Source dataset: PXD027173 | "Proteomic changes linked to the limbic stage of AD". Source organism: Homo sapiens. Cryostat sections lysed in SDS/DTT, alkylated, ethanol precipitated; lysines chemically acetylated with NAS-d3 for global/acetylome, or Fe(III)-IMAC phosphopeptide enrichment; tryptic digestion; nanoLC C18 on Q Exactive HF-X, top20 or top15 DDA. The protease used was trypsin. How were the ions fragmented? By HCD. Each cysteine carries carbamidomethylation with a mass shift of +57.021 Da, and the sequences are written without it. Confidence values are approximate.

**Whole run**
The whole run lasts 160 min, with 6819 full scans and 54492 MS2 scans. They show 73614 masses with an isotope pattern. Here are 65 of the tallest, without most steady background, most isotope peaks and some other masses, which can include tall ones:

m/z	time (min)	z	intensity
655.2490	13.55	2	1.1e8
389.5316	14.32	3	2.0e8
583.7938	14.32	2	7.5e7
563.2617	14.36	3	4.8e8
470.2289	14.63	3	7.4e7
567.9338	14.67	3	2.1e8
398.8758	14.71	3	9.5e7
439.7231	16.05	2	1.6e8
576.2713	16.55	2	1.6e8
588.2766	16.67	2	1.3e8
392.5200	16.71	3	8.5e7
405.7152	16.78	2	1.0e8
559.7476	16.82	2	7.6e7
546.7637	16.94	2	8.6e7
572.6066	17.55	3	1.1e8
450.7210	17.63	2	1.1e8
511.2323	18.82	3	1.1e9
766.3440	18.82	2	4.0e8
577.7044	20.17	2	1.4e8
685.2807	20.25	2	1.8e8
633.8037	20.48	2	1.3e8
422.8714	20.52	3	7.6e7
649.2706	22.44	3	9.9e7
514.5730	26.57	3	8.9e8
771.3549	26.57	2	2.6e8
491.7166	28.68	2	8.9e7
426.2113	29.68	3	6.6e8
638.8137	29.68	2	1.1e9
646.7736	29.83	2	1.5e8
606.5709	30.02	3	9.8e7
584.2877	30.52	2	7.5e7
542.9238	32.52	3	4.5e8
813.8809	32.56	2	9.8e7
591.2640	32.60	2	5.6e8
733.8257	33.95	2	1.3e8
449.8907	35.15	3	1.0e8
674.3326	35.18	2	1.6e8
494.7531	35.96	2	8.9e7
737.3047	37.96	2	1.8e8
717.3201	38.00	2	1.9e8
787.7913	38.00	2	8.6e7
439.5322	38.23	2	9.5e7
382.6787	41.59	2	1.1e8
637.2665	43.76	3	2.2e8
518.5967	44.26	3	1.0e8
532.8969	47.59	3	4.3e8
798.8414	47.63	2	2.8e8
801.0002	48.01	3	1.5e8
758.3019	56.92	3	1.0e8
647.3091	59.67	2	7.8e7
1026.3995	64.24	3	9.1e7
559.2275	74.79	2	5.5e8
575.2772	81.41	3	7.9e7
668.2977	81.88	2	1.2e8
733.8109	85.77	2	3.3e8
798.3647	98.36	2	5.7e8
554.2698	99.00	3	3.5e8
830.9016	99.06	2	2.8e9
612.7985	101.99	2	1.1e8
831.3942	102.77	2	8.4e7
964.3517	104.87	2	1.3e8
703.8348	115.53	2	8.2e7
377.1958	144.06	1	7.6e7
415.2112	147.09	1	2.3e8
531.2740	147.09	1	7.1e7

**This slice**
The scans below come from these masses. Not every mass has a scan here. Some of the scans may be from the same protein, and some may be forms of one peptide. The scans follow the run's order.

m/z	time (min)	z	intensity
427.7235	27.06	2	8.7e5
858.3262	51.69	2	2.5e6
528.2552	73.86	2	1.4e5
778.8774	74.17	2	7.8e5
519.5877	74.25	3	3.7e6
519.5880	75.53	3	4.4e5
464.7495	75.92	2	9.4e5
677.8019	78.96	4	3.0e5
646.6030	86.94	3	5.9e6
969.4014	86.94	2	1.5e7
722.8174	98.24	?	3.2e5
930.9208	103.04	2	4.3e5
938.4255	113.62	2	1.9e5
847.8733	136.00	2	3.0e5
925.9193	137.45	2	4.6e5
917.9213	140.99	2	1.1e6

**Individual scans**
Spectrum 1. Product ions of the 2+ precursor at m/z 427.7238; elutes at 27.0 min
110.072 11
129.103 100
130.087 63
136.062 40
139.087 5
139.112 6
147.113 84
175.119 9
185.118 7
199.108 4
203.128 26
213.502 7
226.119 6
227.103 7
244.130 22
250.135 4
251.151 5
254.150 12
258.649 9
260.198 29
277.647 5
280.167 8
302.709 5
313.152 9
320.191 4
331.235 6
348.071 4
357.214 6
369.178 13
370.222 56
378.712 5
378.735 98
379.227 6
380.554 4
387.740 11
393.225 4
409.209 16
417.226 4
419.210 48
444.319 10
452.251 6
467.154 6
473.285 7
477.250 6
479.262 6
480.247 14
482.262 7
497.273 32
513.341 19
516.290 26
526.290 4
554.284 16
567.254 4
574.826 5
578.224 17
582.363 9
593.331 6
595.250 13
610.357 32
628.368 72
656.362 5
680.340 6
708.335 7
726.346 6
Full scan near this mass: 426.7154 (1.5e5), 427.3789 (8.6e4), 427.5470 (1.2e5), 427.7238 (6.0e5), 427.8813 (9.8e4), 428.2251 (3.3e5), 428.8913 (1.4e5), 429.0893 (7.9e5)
Peptide: KDS[+79.9663]LAIK
Probability: 99%
Protein: Phosphatase and actin regulator 1 (PHACTR1, Q9C0D0)
Interpreted peaks: y1 147.113 | y2 260.198 | y3 331.235 | y4 444.319 | y6 726.346 | b2 244.130 | b5 595.250 | b6 708.335 | y1-H2O 129.103 | y1-NH3 130.087 | y5-H3PO4 513.341 | y6-H3PO4 628.368 | b2-H2O 226.119 | b2-NH3 227.103 | b3-H3PO4 313.152 | b5-H3PO4 497.273 | b5-NH3 578.224 | b6-H3PO4 610.357 | a5 567.254 | a6 680.340 | precursor-H3PO4^2 378.735 | precursor-NH3^2 419.210 | int DS[+79.9663]LA 467.154

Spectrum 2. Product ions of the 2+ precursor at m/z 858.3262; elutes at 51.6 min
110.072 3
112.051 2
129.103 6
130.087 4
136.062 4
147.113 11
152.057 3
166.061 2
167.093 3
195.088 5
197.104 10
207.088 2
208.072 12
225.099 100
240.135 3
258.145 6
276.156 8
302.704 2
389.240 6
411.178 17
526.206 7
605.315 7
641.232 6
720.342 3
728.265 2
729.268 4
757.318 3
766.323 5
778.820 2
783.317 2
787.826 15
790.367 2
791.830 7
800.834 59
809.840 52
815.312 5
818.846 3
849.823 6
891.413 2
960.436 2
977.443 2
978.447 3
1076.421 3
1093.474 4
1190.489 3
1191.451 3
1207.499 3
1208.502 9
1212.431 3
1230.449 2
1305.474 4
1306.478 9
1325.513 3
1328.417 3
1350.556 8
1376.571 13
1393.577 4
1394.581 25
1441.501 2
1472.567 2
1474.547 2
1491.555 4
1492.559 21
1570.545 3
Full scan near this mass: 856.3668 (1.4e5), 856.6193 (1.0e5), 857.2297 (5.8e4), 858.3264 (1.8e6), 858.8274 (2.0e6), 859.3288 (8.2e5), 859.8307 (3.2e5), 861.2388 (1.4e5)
Peptide: SHWDDSTS[+79.9663]DSELEK
Probability: 65%
Next best: SHWDDST[+79.9663]SDSELEK, probability 30%
Protein: Microtubule-associated protein 1A (MAP1A, P78559)
Interpreted peaks, assuming the first: y1 147.113 | y2 276.156 | y3 389.240 | y5 605.315 | y6 720.342 | y11 1305.474 | y12 1491.555 | b2 225.099 | b3 411.178 | b4 526.206 | b5 641.232 | b6 728.265 | y1-H2O 129.103 | y1-NH3 130.087 | y2-H2O 258.145 | y9-H3PO4 977.443 | y11-H3PO4 1207.499 | y12-H3PO4 1393.577 | b2-H2O 207.088 | a2 197.104 | H immonium 110.072

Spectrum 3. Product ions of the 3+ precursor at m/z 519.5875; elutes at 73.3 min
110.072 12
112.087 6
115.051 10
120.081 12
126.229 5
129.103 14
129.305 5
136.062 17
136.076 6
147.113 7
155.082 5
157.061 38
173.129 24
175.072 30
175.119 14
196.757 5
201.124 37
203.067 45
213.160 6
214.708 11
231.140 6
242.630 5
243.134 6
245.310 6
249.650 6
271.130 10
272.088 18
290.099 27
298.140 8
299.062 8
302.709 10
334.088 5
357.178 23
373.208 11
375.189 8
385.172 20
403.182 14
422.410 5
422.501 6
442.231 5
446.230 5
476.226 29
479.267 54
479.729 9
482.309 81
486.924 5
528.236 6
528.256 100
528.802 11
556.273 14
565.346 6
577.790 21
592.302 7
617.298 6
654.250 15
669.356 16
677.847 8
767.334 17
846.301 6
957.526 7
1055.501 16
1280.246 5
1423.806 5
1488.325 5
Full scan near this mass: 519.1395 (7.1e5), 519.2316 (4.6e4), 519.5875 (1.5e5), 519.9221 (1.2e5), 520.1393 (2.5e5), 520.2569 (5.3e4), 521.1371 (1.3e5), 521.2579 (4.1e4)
Peptide: SDSLVPGTHT[+79.9663]PPIR
Probability: 90%
Next best: SDSLVPGT[+79.9663]HTPPIR, probability 10%
Protein: Phosphatase and actin regulator 1 (PHACTR1, Q9C0D0)
Interpreted peaks, assuming the first: y1 175.119 | y4 482.309 | y8^2 479.729 | y9 1055.501 | y9^2 528.256 | y10^2 577.790 | y12^2 677.847 | b2 203.067 | b3 290.099 | b4 403.182 | y5-H3PO4 565.346 | y9-H3PO4 957.526 | y9-H3PO4^2 479.267 | y10-H3PO4^2 528.802 | b3-H2O 272.088 | b4-H2O 385.172 | a2 175.072 | a4 375.189 | precursor-H3PO4^3 486.924 | int PG 155.082 | int SL-CO 173.129 | int SL 201.124 | int LV 213.160 | H immonium 110.072 | R-NH3 immonium 112.087

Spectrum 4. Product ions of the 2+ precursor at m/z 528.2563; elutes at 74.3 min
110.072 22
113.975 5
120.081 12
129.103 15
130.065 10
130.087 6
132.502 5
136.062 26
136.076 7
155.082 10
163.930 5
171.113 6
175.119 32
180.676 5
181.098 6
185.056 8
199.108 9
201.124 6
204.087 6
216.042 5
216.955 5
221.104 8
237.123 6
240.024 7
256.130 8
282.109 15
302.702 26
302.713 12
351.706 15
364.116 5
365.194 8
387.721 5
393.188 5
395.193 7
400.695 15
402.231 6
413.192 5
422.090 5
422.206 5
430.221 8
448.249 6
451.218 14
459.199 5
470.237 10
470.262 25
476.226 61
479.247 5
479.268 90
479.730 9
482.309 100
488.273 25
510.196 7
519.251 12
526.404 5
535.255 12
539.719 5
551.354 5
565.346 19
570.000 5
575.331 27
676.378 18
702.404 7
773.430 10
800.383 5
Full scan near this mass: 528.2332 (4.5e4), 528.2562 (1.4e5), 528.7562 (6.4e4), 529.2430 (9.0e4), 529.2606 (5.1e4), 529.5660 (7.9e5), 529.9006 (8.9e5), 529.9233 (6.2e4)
Compared with scan 3, the neutral mass is about 501.24 Da lighter. Shared peaks include that scan's y1, y4 and y8^2.
Peptide: PGTHT[+79.9663]PPIR
Probability: 99%
Protein: Phosphatase and actin regulator 1 (PHACTR1, Q9C0D0)
Interpreted peaks: y1 175.119 | y4 482.309 | y6 800.383 | y6^2 400.695 | y7^2 451.218 | y8^2 479.730 | b2 155.082 | b3 256.130 | b4 393.188 | y5-H3PO4 565.346 | y6-H3PO4 702.404 | y6-H3PO4^2 351.706 | y7-H3PO4^2 402.231 | b5-H3PO4 476.226 | a4 365.194 | precursor-H3PO4^2 479.268 | precursor-H2O^2 519.251 | H immonium 110.072

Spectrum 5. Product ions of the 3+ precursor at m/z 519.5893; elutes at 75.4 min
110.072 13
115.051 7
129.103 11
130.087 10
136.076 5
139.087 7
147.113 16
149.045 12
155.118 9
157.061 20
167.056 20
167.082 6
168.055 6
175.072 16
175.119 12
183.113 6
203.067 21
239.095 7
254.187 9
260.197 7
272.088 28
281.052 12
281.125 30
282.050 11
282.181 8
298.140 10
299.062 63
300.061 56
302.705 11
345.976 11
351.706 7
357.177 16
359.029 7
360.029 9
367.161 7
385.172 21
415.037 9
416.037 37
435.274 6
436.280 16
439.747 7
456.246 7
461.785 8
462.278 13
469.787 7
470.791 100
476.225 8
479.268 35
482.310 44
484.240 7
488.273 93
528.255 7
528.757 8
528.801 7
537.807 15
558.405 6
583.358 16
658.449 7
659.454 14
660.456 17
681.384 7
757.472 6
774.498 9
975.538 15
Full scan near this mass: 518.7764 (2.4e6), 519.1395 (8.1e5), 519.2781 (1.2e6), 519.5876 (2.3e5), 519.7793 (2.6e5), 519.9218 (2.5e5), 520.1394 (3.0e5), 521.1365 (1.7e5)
The same precursor as scan 3, but 2 min later. A modification may sit on another residue here, which would move the fragments between the two sites. Recurring here: scan 3's b2, y1 and y4.
Peptide: SDS[+79.9663]LVPGTHTPPIR
Probability: 95%
Next best: S[+79.9663]DSLVPGTHTPPIR, probability 5%
Protein: Phosphatase and actin regulator 1 (PHACTR1, Q9C0D0)
Interpreted peaks, assuming the first: y1 175.119 | y4 482.310 | y5 583.358 | y8^2 439.747 | y9 975.538 | y9^2 488.273 | y10^2 537.807 | b2 203.067 | y6-H2O^2 351.706 | y9-H2O^2 479.268 | y10-H2O^2 528.801 | b3-H3PO4 272.088 | b4-H3PO4 385.172 | b5-H3PO4 484.240 | a2 175.072 | H immonium 110.072

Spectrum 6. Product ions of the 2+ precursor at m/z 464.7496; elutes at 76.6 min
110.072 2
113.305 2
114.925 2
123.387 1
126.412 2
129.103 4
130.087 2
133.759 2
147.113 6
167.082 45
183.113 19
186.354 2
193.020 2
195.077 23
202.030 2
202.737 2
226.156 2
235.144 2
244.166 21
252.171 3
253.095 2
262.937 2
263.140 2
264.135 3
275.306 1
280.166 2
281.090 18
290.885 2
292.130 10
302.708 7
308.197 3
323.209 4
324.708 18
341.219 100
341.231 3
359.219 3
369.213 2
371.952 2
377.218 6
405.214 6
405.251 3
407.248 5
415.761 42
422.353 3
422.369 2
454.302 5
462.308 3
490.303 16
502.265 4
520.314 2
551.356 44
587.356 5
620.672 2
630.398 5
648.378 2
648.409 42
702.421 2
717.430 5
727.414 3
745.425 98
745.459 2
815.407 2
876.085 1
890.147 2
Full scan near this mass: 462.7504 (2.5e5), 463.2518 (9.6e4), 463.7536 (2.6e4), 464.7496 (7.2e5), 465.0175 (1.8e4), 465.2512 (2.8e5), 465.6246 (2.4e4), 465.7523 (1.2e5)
Peptide: LS[+79.9663]PPLPPK
Probability: 99%
Protein: Phosphatase and actin regulator 1 (PHACTR1, Q9C0D0)
Interpreted peaks: y1 147.113 | y2 244.166 | y3 341.219 | y4 454.302 | y5 551.356 | y6 648.409 | y6^2 324.708 | y7 815.407 | b2 281.090 | y1-H2O 129.103 | y1-NH3 130.087 | y2-H2O 226.156 | y3-H2O 323.209 | y7-H3PO4 717.430 | y7-H3PO4^2 359.219 | b2-H3PO4 183.113 | b3-H3PO4 280.166 | b4-H3PO4 377.218 | b5-H3PO4 490.303 | b6-H3PO4 587.356 | a2 253.095 | precursor-H3PO4^2 415.761 | int PPL 308.197 | int PPLP 405.251

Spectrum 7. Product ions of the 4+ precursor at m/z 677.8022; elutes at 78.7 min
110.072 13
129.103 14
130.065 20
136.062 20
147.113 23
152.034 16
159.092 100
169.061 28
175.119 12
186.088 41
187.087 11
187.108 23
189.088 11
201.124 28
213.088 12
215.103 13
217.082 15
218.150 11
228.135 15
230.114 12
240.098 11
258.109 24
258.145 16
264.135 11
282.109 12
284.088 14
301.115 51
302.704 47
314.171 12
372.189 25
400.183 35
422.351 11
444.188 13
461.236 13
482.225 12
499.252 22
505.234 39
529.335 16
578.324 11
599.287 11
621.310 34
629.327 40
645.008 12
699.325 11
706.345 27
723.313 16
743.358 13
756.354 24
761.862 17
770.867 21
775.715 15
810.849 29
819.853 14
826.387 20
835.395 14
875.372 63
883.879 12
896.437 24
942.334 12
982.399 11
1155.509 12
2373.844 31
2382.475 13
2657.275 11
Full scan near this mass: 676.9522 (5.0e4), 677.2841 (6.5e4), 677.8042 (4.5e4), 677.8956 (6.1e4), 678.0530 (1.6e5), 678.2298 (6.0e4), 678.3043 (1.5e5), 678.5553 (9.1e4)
Peptide: GQDVVQEWQETS[+79.9663]PTREEPAGEQK
Probability: 80%
Next best: GQDVVQEWQET[+79.9663]SPTREEPAGEQK, probability 20%
Protein: Microtubule-associated protein 1A (MAP1A, P78559)
Interpreted peaks, assuming the first: y1 147.113 | y4 461.236 | y6 629.327 | y11^2 621.310 | y14^2 819.853 | y15^2 883.879 | b2 186.088 | b3 301.115 | b4 400.183 | b5 499.252 | b7 756.354 | y1-H2O 129.103 | y2-NH3 258.145 | y13-H3PO4^2 706.345 | y14-H3PO4^2 770.867 | y14-H2O^2 810.849 | y15-NH3^2 875.372 | b2-NH3 169.061 | b3-NH3 284.088 | b5-NH3 482.225 | a4 372.189 | int DV-CO 187.108 | int DV 215.103 | int VQ 228.135 | int QE-CO 230.114 | int QE-H2O 240.098 | int QE 258.109 | int DVV 314.171 | int QEW 444.188 | W immonium 159.092

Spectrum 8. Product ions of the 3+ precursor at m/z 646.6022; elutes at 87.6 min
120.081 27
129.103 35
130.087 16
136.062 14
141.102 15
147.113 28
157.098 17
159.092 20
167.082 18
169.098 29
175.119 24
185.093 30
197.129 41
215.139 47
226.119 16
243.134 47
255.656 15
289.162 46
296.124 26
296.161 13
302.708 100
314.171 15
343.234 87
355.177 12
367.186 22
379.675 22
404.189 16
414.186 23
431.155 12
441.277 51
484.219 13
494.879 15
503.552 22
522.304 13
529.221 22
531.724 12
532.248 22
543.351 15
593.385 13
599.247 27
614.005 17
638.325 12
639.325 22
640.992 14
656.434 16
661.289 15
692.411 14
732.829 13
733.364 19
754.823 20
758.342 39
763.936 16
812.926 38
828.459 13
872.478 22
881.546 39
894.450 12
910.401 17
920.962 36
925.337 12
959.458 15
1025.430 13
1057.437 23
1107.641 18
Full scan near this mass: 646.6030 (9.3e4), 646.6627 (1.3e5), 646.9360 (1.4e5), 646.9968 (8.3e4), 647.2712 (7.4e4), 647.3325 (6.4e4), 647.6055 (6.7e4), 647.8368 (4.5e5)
Peptide: ELAPAWEDTS[+79.9663]PEQDNR
Probability: 98%
Protein: Microtubule-associated protein 1A (MAP1A, P78559)
Interpreted peaks: y1 175.119 | y2 289.162 | y3 404.189 | y4 532.248 | y5 661.289 | y6 758.342 | y6^2 379.675 | y7 925.337 | b2 243.134 | b3 314.171 | y7-H3PO4^2 414.186 | b3-H2O 296.161 | a2 215.139 | int PAW 355.177 | int WED 431.155 | int PAWE 484.219 | int PAWED 599.247 | W immonium 159.092

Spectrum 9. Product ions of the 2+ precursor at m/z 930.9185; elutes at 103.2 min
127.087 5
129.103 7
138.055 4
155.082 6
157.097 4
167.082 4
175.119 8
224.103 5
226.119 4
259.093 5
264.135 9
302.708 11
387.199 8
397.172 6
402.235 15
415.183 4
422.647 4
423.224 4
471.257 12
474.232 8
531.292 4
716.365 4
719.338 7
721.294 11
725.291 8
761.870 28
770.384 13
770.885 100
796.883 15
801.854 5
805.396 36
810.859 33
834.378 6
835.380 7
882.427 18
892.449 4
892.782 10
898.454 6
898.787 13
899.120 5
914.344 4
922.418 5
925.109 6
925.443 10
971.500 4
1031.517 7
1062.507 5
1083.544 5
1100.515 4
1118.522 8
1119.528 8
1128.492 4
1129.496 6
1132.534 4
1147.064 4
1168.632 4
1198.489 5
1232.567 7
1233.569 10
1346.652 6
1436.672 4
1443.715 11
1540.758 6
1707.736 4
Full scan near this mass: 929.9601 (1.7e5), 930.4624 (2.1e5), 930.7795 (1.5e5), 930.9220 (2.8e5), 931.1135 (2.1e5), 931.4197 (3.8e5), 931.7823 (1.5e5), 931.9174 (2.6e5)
Peptide: GPS[+79.9663]PPLNGNILSCSPDR
Probability: 99%
Protein: Microtubule-associated protein 1A (MAP1A, P78559)
Interpreted peaks: y1 175.119 | y3 387.199 | y4 474.232 | y6 721.294 | y7 834.378 | y10 1118.522 | y11 1232.567 | y14^2 770.384 | b2 155.082 | y10-H2O 1100.515 | y14-NH3^2 761.870 | b3-H3PO4 224.103 | b6-H3PO4 531.292 | a2 127.087 | y10 iso1 1119.528

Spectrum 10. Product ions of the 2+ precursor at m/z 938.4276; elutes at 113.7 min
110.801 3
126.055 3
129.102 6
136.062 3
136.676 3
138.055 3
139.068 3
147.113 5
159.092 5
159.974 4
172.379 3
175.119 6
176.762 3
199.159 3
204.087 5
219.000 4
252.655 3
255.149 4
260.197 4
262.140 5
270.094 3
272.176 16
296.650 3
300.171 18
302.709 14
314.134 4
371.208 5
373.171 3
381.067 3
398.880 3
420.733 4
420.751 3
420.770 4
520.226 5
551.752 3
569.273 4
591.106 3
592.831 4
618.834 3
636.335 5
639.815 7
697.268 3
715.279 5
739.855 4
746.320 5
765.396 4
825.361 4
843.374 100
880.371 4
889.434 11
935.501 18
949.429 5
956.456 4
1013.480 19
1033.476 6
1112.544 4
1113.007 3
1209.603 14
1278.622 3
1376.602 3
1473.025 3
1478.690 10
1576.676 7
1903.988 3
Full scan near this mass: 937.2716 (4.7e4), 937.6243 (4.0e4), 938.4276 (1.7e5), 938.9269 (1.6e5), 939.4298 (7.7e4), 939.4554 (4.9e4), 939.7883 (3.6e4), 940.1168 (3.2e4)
Peptide: WLAES[+79.9663]PVGLPPEEEDK
Probability: 99%
Protein: Microtubule-associated protein 1A (MAP1A, P78559)
Interpreted peaks: y1 147.113 | y2 262.140 | y4 520.226 | y6 746.320 | y7 843.374 | y8 956.456 | y9 1013.480 | y10 1112.544 | y11 1209.603 | y12 1376.602 | y14 1576.676 | b2 300.171 | b3 371.208 | b9 1033.476 | y1-H2O 129.102 | y3-H2O 373.171 | y7-H2O 825.361 | y12-H3PO4 1278.622 | y12-H3PO4^2 639.815 | y14-H3PO4 1478.690 | y14-H3PO4^2 739.855 | b5-H3PO4 569.273 | b7-H3PO4 765.396 | b9-H3PO4 935.501 | a2 272.176 | precursor-H3PO4^2 889.434 | int PPEEED 697.268 | W immonium 159.092

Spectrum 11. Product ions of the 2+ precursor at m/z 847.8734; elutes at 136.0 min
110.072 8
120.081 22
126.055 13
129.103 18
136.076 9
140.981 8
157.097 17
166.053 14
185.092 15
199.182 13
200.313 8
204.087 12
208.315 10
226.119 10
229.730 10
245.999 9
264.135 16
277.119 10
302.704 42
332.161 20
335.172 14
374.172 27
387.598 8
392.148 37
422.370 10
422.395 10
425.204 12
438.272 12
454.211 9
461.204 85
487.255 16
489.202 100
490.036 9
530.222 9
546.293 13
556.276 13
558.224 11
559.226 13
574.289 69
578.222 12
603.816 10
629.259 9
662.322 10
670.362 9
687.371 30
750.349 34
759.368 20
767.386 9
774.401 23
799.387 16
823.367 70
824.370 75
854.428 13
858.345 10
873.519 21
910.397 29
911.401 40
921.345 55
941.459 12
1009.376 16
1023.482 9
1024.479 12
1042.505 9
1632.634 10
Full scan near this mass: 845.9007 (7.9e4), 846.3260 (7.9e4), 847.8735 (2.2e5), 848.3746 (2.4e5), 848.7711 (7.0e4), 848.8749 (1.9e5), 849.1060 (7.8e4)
Peptide: SPFEIISPPAS[+79.9663]PPEM[+15.9949]
Probability: 99%
Protein: Microtubule-associated protein 1A (MAP1A, P78559)
Interpreted peaks: y1 166.053 | y3 392.148 | y4 489.202 | y8 921.345 | b2 185.092 | b3 332.161 | b4 461.204 | b5 574.289 | b6 687.371 | b7 774.401 | y4-CH4SO 425.204 | y5-H3PO4 558.224 | y6-H3PO4 629.259 | y8-H3PO4 823.367 | y9-H3PO4 910.397 | y10-H3PO4 1023.482 | b5-H2O 556.276 | a2 157.097 | a5 546.293 | int FE 277.119 | int PFE 374.172 | int PFEI 487.255 | F immonium 120.081

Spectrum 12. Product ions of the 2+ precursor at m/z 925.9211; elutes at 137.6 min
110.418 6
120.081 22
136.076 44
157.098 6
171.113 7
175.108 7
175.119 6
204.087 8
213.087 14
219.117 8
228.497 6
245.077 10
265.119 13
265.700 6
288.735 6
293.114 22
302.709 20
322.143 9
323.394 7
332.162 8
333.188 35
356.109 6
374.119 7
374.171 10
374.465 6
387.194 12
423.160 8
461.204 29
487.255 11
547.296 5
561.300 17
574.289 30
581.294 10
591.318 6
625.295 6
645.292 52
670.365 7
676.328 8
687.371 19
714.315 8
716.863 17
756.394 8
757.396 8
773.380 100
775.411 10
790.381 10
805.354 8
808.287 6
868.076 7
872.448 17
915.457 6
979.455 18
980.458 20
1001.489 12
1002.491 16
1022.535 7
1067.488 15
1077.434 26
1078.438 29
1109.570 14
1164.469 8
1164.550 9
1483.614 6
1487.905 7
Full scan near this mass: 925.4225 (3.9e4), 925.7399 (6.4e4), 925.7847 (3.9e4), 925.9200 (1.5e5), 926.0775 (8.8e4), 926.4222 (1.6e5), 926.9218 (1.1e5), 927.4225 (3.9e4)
Against scan 11, this peptide measures about 156.10 Da heavier. The peaks in common include that scan's b3, b4, b5 and b6. Moved by the same mass: that scan's y1 to 322.143 (y3 here), y4 to 645.292 (y6 here), y8 to 1077.434 (y10 here).
Peptide: SPFEIISPPAS[+79.9663]PPEM[+15.9949]VG
Probability: 98%
Protein: Microtubule-associated protein 1A (MAP1A, P78559)
Interpreted peaks: y2 175.108 | y3 322.143 | y6 645.292 | y10 1077.434 | y11 1164.469 | b3 332.162 | b4 461.204 | b5 574.289 | b6 687.371 | y6-CH4SO 581.294 | y7-H3PO4 714.315 | y10-H3PO4 979.455 | b7-H2O 756.394 | a2 157.098 | int PFE 374.171 | int PFEI 487.255 | F immonium 120.081 | y10-H3PO4 iso1 980.458 | y10 iso1 1078.438

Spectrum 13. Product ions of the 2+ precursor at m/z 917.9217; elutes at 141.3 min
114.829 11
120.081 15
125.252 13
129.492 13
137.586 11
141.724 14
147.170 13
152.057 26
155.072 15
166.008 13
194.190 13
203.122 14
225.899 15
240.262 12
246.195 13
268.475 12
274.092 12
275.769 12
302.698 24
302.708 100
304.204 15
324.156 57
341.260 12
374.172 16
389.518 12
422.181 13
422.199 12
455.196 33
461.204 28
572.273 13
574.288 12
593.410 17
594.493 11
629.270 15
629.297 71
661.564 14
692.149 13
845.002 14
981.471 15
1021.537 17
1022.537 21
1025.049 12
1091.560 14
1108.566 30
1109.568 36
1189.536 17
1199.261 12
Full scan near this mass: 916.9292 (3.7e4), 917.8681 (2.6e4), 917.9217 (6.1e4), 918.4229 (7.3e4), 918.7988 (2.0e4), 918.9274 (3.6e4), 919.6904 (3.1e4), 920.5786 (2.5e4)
Compared with scan 12, the neutral mass is about 16.00 Da lighter. Shared peaks include scan 12's b4 and b5. Shifted by that mass: scan 12's y6 to 629.297.
Peptide: SPFEIIS[+79.9663]PPASPPEMVG
Probability: 90%
Protein: Microtubule-associated protein 1A (MAP1A, P78559)
Interpreted peaks: y6 629.297 | y10 981.471 | b4 461.204 | b5 574.288 | b10-H3PO4 1021.537 | b11-H3PO4 1108.566 | int PPE 324.156 | int PFE 374.172 | int PPEM 455.196 | F immonium 120.081 | b10-H3PO4 iso1 1022.537 | b11-H3PO4 iso1 1109.568

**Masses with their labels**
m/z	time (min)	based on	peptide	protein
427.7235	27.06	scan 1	KDS[+79.9663]LAIK	PHACTR1
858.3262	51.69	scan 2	SHWDDSTS[+79.9663]DSELEK (site uncertain)	MAP1A
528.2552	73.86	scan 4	PGTHT[+79.9663]PPIR	PHACTR1
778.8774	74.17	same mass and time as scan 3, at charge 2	SDSLVPGTHT[+79.9663]PPIR (site uncertain)	PHACTR1
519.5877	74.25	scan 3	SDSLVPGTHT[+79.9663]PPIR (site uncertain)	PHACTR1
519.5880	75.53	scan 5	SDS[+79.9663]LVPGTHTPPIR (site uncertain)	PHACTR1
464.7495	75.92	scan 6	LS[+79.9663]PPLPPK	PHACTR1
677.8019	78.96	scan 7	GQDVVQEWQETS[+79.9663]PTREEPAGEQK (site uncertain)	MAP1A
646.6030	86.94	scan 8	ELAPAWEDTS[+79.9663]PEQDNR	MAP1A
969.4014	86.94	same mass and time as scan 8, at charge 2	ELAPAWEDTS[+79.9663]PEQDNR	MAP1A
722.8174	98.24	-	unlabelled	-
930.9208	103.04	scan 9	GPS[+79.9663]PPLNGNILSCSPDR	MAP1A
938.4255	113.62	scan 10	WLAES[+79.9663]PVGLPPEEEDK	MAP1A
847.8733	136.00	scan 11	SPFEIISPPAS[+79.9663]PPEM[+15.9949]	MAP1A
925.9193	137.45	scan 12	SPFEIISPPAS[+79.9663]PPEM[+15.9949]VG	MAP1A
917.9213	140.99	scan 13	SPFEIIS[+79.9663]PPASPPEMVG	MAP1A

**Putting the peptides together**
- Scans 1, 3, 4, 5 and 6: 4 peptides of Phosphatase and actin regulator 1 (PHACTR1, Q9C0D0). These scans cover residues 95-108, 236-243 and 421-427 of its 580 residues.
- Scans 2, 7, 8, 9, 10, 11, 12 and 13: 7 peptides of Microtubule-associated protein 1A (MAP1A, P78559). These scans cover residues 1643-1681, 1772-1787, 1791-1807, 2072-2088 and 2099-2112 of its 2803 residues.